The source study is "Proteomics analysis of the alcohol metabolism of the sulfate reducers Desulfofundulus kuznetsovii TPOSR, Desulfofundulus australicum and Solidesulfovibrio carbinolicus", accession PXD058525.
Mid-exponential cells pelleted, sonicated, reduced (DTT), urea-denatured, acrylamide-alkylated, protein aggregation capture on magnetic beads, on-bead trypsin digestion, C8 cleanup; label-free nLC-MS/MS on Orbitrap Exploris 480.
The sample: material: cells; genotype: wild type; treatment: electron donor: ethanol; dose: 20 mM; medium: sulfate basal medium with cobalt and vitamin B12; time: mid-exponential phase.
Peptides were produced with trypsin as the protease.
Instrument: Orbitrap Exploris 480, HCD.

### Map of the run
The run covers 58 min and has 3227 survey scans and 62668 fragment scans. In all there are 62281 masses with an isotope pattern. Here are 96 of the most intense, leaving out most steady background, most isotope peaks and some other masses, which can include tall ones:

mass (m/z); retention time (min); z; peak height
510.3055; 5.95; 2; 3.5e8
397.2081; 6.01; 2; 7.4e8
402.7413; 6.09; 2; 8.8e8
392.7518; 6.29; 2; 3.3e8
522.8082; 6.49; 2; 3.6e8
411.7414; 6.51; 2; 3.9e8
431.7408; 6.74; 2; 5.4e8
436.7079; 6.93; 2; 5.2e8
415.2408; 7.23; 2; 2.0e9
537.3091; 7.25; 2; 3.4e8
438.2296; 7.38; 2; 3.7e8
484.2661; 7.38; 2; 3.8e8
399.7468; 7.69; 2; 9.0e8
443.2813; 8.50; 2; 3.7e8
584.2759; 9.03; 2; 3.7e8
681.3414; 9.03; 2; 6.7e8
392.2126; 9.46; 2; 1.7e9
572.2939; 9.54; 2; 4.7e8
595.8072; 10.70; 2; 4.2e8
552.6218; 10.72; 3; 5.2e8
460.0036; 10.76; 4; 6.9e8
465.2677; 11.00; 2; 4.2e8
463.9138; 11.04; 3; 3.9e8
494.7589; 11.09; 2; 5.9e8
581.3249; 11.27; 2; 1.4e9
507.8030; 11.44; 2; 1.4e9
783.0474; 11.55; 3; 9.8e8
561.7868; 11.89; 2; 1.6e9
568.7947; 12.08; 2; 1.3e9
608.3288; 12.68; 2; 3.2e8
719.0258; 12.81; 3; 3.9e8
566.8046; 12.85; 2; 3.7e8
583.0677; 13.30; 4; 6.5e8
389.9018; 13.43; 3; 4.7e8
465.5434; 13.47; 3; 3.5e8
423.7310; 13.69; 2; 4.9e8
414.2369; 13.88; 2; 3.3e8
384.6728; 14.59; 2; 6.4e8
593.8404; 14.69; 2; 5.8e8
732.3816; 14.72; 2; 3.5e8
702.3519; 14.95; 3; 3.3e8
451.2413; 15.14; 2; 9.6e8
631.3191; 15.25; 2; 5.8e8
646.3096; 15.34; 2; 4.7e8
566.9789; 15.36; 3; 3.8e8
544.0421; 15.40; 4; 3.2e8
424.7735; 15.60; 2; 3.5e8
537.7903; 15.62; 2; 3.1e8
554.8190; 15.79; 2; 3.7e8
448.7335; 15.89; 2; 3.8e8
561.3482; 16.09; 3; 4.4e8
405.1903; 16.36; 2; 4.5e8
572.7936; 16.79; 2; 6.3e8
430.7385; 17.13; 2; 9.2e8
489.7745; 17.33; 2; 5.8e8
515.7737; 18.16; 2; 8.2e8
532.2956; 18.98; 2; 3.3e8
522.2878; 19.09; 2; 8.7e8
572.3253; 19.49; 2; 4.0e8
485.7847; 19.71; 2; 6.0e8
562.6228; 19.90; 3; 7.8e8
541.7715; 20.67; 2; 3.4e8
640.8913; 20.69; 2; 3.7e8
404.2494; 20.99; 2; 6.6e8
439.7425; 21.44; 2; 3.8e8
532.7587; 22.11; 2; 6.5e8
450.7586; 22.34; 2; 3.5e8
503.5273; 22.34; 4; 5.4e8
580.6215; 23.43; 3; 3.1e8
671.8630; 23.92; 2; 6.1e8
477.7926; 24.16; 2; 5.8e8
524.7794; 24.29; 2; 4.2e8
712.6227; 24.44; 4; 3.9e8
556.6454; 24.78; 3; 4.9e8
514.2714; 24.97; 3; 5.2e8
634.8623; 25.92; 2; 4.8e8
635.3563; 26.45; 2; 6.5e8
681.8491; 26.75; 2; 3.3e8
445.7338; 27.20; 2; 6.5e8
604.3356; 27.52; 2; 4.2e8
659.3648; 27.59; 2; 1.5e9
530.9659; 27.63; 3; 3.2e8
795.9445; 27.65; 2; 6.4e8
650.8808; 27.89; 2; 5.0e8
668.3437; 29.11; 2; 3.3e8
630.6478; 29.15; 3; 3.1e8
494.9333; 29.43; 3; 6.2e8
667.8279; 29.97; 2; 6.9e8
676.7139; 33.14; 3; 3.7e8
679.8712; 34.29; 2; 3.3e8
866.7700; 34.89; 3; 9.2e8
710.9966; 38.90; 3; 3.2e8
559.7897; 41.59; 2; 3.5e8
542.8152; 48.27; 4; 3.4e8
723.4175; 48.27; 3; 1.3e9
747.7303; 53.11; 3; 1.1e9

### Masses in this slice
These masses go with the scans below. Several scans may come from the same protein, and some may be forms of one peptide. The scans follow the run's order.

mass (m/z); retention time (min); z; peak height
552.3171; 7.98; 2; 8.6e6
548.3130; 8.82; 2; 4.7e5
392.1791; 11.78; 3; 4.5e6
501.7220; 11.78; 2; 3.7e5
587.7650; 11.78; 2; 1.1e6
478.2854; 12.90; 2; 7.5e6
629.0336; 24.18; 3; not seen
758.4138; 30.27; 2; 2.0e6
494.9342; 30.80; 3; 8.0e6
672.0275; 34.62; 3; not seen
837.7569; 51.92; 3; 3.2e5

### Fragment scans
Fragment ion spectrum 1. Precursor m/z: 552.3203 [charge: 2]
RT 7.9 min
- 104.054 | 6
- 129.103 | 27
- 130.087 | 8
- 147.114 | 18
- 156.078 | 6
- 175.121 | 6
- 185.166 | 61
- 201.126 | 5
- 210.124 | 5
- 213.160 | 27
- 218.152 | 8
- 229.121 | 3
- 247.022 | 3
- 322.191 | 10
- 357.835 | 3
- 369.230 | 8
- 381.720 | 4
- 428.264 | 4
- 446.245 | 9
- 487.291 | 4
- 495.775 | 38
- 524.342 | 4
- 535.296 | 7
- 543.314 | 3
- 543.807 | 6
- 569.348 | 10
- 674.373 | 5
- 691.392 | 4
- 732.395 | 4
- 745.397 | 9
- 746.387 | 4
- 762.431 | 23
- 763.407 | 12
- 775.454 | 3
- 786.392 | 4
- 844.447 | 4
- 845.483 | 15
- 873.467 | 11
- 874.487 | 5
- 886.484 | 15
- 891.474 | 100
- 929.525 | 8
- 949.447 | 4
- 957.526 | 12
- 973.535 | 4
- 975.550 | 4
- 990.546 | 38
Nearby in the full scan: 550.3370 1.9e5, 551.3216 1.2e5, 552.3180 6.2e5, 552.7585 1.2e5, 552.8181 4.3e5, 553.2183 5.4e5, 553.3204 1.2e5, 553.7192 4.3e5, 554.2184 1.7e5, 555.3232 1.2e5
Fragment ions: y1 +K at 147.114; y2 +A at 218.152; y5 +PGY at 535.296; y6 +R at 691.392; y7 +A at 762.431; y7++ at 381.720; y8 +E at 891.474; y8++ at 446.245; y9 +V at 990.546; y9++ at 495.775; b2 +IV at 213.160; b5 +EAR at 569.348; b8 +PGY at 886.484; b9 +A at 957.526; y1-H2O at 129.103; y1-NH3 at 130.087; y2-NH3 at 201.126; y6-NH3 at 674.373; y7-NH3 at 745.397; y8-H2O at 873.467; a2 at 185.166; a9 at 929.525; parent-H2O++ at 543.314; parent-NH3++ at 543.807; int. VE at 229.121
Shortlist:
  IVEARPGYAK, secure, 99%
Source protein: Esterase (C3Y92_13065, A0A4P6HM56, Solidesulfovibrio carbinolicus)

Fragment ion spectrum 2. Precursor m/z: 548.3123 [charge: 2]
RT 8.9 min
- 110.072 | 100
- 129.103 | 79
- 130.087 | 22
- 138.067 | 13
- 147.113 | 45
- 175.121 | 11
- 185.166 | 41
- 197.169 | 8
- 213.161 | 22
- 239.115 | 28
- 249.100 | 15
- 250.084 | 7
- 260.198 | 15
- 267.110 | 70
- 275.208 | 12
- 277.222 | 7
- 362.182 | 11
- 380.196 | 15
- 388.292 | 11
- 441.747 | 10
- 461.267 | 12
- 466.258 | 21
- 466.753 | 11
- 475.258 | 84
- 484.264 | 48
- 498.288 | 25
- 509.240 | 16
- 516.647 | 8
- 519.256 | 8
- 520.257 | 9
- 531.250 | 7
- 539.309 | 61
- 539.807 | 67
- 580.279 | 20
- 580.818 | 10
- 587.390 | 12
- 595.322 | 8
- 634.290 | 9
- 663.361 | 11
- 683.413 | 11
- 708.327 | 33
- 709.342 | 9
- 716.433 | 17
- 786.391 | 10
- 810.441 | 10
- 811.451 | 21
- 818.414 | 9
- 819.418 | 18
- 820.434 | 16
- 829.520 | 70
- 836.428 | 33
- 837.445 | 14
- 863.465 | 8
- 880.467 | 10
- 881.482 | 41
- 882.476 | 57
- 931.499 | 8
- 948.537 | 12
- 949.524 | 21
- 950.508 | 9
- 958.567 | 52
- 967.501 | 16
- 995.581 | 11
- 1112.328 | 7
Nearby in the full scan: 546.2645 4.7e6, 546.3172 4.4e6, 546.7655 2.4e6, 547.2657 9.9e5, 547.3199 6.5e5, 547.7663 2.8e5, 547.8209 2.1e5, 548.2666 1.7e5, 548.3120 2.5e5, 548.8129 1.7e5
Fragment ions: y1 +K at 147.113; y2 +L at 260.198; y3 +K at 388.292; y5 +AQ at 587.390; y6 +E at 716.433; y7 +I at 829.520; y8 +E at 958.567; b2 +HE at 267.110; b3 +I at 380.196; b4 +E at 509.240; b5 +A at 580.279; b6 +Q at 708.327; b7 +K at 836.428; b8 +L at 949.524; b8++ at 475.258; y1-H2O at 129.103; y1-NH3 at 130.087; b2-H2O at 249.100; b3-H2O at 362.182; b7-H2O at 818.414; b8-H2O at 931.499; b8-H2O++ at 466.258; b8-NH3++ at 466.753; a2 at 239.115; parent-H2O++ at 539.309; parent-NH3++ at 539.807; imm. H at 110.072
Shortlist:
  HEIEAQKLK, secure, 99%
Source protein: HlyD family secretion protein (C3Y92_01720, A0A4P6HHR7, Solidesulfovibrio carbinolicus)

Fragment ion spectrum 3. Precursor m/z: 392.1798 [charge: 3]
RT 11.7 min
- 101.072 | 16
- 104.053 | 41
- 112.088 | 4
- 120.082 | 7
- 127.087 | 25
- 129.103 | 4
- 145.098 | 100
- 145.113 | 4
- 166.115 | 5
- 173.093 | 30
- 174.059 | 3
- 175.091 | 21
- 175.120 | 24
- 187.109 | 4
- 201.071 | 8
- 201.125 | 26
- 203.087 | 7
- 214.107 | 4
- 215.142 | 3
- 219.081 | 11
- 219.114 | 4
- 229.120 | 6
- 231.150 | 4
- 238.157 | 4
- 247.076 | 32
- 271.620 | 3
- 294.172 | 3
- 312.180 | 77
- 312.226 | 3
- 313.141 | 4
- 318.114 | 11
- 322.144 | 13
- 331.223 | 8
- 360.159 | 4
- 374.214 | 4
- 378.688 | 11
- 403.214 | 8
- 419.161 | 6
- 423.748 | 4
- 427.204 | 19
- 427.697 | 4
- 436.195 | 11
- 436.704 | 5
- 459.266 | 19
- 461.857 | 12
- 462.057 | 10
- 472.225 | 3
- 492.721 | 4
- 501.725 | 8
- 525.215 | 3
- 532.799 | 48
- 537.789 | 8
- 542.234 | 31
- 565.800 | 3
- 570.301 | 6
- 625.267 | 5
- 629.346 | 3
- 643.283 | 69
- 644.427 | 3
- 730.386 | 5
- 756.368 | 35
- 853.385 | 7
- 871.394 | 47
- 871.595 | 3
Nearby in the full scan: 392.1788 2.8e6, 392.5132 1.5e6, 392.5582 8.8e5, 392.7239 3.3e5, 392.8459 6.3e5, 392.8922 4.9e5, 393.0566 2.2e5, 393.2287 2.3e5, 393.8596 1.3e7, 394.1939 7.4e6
Fragment ions: y1 +R at 175.120; y2 +H at 312.180; y3 +D at 427.204; y3++ at 214.107; y4 +D at 542.234; y4++ at 271.620; y5 +T at 643.283; y5++ at 322.144; y6 +L at 756.368; y6++ at 378.688; y7 +D at 871.394; y8++ +M at 501.725; b2 +TA at 173.093; b4 +MD at 419.161; y5-H2O at 625.267; y5-H2O++ at 313.141; y7-H2O at 853.385; y8-H2O++ at 492.721; a2 at 145.098; int. AM-CO at 175.091; int. DL-CO at 201.125; int. AM at 203.087; int. LT at 215.142; int. MD-CO at 219.081; int. DL at 229.120; int. MD at 247.076; int. AMD at 318.114; int. MDL at 360.159; imm. M at 104.053; imm. R-NH3 at 112.088
Shortlist:
  TAMDLTDDHR, secure, 99%
Source protein: Esterase (C3Y92_13065, A0A4P6HM56, Solidesulfovibrio carbinolicus)

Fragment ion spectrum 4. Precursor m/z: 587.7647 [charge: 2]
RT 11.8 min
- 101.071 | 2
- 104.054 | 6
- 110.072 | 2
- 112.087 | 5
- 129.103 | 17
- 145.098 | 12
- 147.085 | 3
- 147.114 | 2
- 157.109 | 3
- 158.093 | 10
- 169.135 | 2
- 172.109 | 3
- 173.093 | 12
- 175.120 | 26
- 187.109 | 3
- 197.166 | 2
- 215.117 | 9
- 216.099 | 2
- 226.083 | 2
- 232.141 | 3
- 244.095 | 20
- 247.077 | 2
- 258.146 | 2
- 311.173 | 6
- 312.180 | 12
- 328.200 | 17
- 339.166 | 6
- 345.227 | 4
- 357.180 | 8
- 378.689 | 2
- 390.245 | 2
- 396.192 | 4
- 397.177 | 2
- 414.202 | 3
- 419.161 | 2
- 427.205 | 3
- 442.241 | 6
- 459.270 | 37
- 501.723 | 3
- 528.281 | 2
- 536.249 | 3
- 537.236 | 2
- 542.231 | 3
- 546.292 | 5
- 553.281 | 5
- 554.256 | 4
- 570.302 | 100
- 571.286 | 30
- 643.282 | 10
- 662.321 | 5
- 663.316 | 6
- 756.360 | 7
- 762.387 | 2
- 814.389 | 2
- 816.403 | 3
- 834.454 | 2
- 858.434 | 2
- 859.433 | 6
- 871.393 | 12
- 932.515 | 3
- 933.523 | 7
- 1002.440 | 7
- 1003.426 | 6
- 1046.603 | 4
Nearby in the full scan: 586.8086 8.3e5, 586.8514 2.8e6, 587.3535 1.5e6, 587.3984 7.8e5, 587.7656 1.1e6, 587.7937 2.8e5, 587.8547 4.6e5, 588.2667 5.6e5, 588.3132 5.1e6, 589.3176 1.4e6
Same neutral mass as scan 3, in a different charge state and at about the same time. Recurring here: that scan's y2, y3, y4, y5, y6, y6++, y7 and y8++.
Fragment ions: y1 +R at 175.120; y2 +H at 312.180; y3 +D at 427.205; y4 +D at 542.231; y5 +T at 643.282; y6 +L at 756.360; y6++ at 378.689; y7 +D at 871.393; y8 +M at 1002.440; y8++ at 501.723; y9++ +A at 537.236; b2 +TA at 173.093; b4 +MD at 419.161; y1-H2O at 157.109; y1-NH3 at 158.093; a2 at 145.098; imm. M at 104.054; imm. H at 110.072; imm. R-NH3 at 112.087
Shortlist:
  TAMDLTDDHR, secure, 99%
Source protein: Esterase (C3Y92_13065, A0A4P6HM56, Solidesulfovibrio carbinolicus)

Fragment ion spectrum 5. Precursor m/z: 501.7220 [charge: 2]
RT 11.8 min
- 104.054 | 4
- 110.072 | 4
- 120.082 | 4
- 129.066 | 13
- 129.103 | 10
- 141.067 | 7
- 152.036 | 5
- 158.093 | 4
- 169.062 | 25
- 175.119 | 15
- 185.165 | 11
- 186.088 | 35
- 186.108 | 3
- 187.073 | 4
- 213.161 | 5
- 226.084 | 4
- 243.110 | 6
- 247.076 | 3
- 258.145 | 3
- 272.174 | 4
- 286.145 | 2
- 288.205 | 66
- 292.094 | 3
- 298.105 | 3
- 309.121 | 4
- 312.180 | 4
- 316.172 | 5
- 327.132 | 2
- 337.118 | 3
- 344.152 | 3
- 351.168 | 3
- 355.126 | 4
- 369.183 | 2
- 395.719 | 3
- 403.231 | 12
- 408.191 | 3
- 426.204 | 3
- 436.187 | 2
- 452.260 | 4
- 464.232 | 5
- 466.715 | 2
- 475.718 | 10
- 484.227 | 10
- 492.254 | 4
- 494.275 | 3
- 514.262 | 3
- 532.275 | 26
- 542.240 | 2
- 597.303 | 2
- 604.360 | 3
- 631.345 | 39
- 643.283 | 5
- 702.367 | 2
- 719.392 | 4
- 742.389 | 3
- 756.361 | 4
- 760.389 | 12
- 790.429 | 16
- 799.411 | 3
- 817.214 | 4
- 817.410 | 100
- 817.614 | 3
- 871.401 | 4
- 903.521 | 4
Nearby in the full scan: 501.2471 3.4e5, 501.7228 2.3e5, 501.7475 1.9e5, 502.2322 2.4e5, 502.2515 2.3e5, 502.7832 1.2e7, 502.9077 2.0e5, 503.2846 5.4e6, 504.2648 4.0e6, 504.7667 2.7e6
Compared with scan 4, this peptide measures about 172.09 Da lighter. The two peak together, so the shorter may have broken off the longer in the ion source. The peaks in common include that scan's y1, y2, y4, y5, y6 and y7. Shifted by that mass: that scan's b4 to 247.076 (b2 here).
Fragment ions: y1 +R at 175.119; y2 +H at 312.180; y4 +DD at 542.240; y5 +T at 643.283; y6 +L at 756.361; y7 +D at 871.401; b2 +MD at 247.076; y1-NH3 at 158.093; imm. M at 104.054; imm. H at 110.072
Shortlist:
  MDLTDDHR, probable, 85%
Source protein: Esterase (C3Y92_13065, A0A4P6HM56, Solidesulfovibrio carbinolicus)

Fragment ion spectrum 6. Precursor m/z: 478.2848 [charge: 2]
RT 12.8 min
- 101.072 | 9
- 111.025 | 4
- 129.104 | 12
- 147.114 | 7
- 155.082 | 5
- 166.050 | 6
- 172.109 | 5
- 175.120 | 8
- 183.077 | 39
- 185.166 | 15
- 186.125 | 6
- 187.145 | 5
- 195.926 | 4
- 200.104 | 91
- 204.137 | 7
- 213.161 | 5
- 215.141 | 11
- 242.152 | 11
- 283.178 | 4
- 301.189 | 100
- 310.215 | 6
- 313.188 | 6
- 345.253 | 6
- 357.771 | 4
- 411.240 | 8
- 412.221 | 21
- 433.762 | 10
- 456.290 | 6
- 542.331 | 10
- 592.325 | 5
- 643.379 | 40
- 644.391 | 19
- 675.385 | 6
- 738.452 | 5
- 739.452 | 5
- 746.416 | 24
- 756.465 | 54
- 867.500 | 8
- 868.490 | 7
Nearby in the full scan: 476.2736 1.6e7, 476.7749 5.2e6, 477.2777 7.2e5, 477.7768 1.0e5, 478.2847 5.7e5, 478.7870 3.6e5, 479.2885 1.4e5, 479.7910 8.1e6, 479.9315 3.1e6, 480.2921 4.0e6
Fragment ions: y1 +K at 147.114; y2 +G at 204.137; y3 +P at 301.189; y5 +IQ at 542.331; y6 +T at 643.379; y7 +I at 756.465; b2 +AQ at 200.104; b3 +I at 313.188; y1-H2O at 129.104; y2-H2O at 186.125; y3-H2O at 283.178; y4-H2O at 411.240; y4-NH3 at 412.221; y7-H2O at 738.452; y7-NH3 at 739.452; y8-NH3 at 867.500; y8-H2O++ at 433.762; b2-NH3 at 183.077; a2 at 172.109; int. PG at 155.082; int. IT-CO at 187.145; int. IT at 215.141; int. QI at 242.152; imm. Q at 101.072
Shortlist:
  AQITIQPGK, secure, 99%
Source protein: HlyD family secretion protein (C3Y92_01720, A0A4P6HHR7, Solidesulfovibrio carbinolicus)

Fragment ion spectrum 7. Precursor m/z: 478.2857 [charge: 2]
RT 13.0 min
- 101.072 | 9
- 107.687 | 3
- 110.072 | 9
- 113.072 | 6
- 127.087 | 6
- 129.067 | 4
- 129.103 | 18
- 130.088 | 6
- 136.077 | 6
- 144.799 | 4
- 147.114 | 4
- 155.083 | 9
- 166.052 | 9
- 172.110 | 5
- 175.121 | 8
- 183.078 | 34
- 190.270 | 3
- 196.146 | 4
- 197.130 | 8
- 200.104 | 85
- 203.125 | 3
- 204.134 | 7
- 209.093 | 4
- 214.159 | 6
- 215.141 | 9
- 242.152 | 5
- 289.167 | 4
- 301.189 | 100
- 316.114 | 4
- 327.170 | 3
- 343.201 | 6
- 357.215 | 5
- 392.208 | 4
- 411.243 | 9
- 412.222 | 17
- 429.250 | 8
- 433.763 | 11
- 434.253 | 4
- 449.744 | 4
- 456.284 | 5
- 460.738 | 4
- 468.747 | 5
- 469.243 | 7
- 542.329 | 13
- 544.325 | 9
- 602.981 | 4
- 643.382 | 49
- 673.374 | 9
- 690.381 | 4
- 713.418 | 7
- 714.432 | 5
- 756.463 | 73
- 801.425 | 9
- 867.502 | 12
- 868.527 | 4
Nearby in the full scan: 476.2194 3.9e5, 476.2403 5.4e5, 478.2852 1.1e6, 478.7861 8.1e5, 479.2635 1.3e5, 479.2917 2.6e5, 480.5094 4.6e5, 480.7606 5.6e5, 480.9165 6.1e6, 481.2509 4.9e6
Same precursor as scan 6 and at about the same time. Recurring here: that scan's b2, y1, y2, y3, y5, y6 and y7.
Fragment ions: y1 +K at 147.114; y2 +G at 204.134; y3 +P at 301.189; y4 +Q at 429.250; y5 +I at 542.329; y6 +T at 643.382; y7 +I at 756.463; b2 +AQ at 200.104; y1-H2O at 129.103; y1-NH3 at 130.088; y4-NH3 at 412.222; y8-NH3 at 867.502; y8-H2O++ at 433.763; y8-NH3++ at 434.253; b2-NH3 at 183.078; a2 at 172.110; int. PG-CO at 127.087; int. PG at 155.083; int. IT-H2O at 197.130; int. IT at 215.141; int. QI at 242.152; int. QIT at 343.201; int. QITI at 456.284; imm. Q at 101.072
Shortlist:
  AQITIQPGK, secure, 99%
Source protein: HlyD family secretion protein (C3Y92_01720, A0A4P6HHR7, Solidesulfovibrio carbinolicus)

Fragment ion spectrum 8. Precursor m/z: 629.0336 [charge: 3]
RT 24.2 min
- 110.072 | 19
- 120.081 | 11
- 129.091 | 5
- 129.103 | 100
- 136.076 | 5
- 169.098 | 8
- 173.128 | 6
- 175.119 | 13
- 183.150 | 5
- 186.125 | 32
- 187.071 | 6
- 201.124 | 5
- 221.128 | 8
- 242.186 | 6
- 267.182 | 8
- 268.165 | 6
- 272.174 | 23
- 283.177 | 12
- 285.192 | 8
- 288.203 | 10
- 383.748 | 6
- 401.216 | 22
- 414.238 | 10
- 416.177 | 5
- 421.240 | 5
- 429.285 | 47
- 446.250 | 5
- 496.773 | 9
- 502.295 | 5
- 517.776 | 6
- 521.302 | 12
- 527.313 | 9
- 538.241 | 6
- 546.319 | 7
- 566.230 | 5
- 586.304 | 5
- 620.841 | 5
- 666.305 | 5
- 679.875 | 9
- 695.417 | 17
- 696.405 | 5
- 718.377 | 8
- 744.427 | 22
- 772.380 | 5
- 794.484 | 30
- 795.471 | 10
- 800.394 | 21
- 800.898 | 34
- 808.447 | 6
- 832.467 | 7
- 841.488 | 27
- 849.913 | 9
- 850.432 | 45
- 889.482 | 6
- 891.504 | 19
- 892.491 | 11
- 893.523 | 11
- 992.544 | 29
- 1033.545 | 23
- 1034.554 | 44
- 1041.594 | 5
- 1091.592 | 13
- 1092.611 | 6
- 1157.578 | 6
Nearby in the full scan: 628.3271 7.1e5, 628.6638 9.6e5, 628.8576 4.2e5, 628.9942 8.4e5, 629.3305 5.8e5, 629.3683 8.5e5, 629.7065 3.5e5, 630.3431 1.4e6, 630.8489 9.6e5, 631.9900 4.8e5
Fragment ions: y4 at 429.285; y7 +DSI at 744.427; y8 +F at 891.504; y8++ at 446.250; y9 +T at 992.544; y9++ at 496.773; y10 +V at 1091.592; y10++ at 546.319; y13++ +PAV at 679.875; b2 +LK at 242.186; b5 +EGV at 527.313; b7 +PA at 695.417; b8 +V at 794.484; y1-H2O at 129.103; int. VPA at 268.165; int. PGK at 283.177; int. KEGV at 414.238; imm. F at 120.081
Shortlist:
  LKEGVPAVVTFDSIPGKK, probable, 90%
Source protein: HlyD family secretion protein (C3Y92_01720, A0A4P6HHR7, Solidesulfovibrio carbinolicus)

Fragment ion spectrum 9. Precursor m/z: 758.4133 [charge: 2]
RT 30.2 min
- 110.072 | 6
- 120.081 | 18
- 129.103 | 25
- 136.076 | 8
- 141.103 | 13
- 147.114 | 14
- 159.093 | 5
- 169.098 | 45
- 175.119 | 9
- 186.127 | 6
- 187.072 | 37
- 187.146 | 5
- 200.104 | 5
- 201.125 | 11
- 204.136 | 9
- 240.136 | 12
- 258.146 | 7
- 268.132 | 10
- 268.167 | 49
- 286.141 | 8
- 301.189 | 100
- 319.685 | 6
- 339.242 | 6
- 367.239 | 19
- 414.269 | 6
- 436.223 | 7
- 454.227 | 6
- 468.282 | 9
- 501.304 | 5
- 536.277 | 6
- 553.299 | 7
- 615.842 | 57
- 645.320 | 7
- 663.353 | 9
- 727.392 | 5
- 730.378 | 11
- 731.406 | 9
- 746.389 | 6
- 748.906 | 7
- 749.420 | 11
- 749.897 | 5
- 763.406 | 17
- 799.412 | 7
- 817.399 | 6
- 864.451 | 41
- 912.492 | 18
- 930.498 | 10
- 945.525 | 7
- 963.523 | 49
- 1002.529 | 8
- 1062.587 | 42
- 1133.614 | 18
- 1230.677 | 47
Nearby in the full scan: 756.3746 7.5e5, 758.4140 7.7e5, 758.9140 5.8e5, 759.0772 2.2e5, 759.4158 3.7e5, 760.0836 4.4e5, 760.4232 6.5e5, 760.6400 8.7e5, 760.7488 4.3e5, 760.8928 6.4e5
Fragment ions: y1 +K at 147.114; y2 +G at 204.136; y3 +P at 301.189; y4 +I at 414.269; y5 +S at 501.304; y7 +FD at 763.406; y8 +T at 864.451; y9 +V at 963.523; y10 +V at 1062.587; y11 +A at 1133.614; y12 +P at 1230.677; y12++ at 615.842; b2 +EG at 187.072; b3 +V at 286.141; b5 +PA at 454.227; b6 +V at 553.299; y1-H2O at 129.103; b3-H2O at 268.132; b5-H2O at 436.223; a3 at 258.146; parent-NH3++ at 749.897; int. PA-CO at 141.103; int. PA at 169.098; int. VT at 201.125; int. VPA at 268.167; int. PAVVT at 468.282; imm. F at 120.081
Shortlist:
  EGVPAVVTFDSIPGK, secure, 99%
Source protein: HlyD family secretion protein (C3Y92_01720, A0A4P6HHR7, Solidesulfovibrio carbinolicus)

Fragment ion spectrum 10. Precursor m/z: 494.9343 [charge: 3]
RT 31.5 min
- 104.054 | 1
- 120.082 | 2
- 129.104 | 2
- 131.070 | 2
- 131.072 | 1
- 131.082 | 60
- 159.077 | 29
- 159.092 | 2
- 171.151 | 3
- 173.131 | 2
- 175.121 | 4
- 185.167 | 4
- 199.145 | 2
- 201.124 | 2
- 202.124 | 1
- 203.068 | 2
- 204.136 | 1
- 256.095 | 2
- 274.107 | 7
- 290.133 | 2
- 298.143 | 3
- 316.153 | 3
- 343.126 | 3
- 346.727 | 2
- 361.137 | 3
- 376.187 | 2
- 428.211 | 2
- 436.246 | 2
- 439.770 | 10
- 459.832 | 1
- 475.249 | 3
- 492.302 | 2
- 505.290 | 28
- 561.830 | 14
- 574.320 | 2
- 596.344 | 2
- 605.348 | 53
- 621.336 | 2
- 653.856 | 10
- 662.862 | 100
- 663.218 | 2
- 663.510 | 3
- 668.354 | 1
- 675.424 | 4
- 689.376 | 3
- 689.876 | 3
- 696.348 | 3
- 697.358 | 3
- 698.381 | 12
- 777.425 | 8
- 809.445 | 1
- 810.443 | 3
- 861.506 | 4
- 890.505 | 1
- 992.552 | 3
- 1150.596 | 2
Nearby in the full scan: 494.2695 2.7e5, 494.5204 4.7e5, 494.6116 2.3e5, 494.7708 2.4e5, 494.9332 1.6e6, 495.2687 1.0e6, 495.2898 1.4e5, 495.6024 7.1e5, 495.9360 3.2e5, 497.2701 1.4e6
Fragment ions: none made
Shortlist: unassigned

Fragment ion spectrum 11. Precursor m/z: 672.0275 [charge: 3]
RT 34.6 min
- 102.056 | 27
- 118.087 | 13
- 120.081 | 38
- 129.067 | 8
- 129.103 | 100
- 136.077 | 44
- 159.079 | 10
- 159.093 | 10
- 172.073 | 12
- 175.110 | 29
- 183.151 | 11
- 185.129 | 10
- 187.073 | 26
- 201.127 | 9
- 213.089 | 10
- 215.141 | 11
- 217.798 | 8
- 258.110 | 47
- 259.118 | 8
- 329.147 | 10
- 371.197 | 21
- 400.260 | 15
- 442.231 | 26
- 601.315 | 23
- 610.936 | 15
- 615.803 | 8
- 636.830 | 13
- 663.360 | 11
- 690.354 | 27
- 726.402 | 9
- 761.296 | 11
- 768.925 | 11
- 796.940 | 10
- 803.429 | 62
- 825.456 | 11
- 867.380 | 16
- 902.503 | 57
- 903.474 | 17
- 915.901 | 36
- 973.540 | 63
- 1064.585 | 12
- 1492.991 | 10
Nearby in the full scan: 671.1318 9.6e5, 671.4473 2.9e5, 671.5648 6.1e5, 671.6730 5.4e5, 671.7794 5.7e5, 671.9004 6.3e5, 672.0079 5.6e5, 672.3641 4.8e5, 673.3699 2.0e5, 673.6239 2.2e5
Fragment ions: none made
Shortlist: unassigned

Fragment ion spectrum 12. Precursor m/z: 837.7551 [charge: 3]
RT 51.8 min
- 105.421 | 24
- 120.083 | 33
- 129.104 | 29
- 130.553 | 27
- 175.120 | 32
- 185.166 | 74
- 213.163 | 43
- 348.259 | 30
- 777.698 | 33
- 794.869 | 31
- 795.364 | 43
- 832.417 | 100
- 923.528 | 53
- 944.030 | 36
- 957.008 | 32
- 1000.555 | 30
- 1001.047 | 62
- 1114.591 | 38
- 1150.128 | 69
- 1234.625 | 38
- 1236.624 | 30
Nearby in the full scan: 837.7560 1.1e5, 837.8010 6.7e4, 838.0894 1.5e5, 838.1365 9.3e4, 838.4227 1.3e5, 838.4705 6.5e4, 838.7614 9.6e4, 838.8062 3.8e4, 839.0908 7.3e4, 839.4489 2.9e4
Fragment ions: none made
Shortlist: not identified

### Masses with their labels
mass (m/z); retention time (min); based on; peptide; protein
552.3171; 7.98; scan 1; IVEARPGYAK; Esterase (A0A4P6HM56)
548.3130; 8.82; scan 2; HEIEAQKLK; HlyD family secretion protein (A0A4P6HHR7)
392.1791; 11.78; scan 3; TAMDLTDDHR; Esterase (A0A4P6HM56)
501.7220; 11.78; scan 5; MDLTDDHR; Esterase (A0A4P6HM56)
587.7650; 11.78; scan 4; TAMDLTDDHR; Esterase (A0A4P6HM56)
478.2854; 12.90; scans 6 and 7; AQITIQPGK; HlyD family secretion protein (A0A4P6HHR7)
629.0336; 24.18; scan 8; LKEGVPAVVTFDSIPGKK; HlyD family secretion protein (A0A4P6HHR7)
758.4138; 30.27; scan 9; EGVPAVVTFDSIPGK; HlyD family secretion protein (A0A4P6HHR7)
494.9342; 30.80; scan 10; unknown; -
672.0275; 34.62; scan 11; unknown; -
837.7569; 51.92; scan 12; unknown; -

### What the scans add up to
- Scans 1, 3, 4 and 5: 3 peptides of Esterase (C3Y92_13065, A0A4P6HM56, Solidesulfovibrio carbinolicus). These scans cover residues 20-39 of its 134 residues.
- Scans 2, 6, 7, 8 and 9: 4 peptides of HlyD family secretion protein (C3Y92_01720, A0A4P6HHR7, Solidesulfovibrio carbinolicus). These scans cover residues 238-262 and 304-312 of its 312 residues.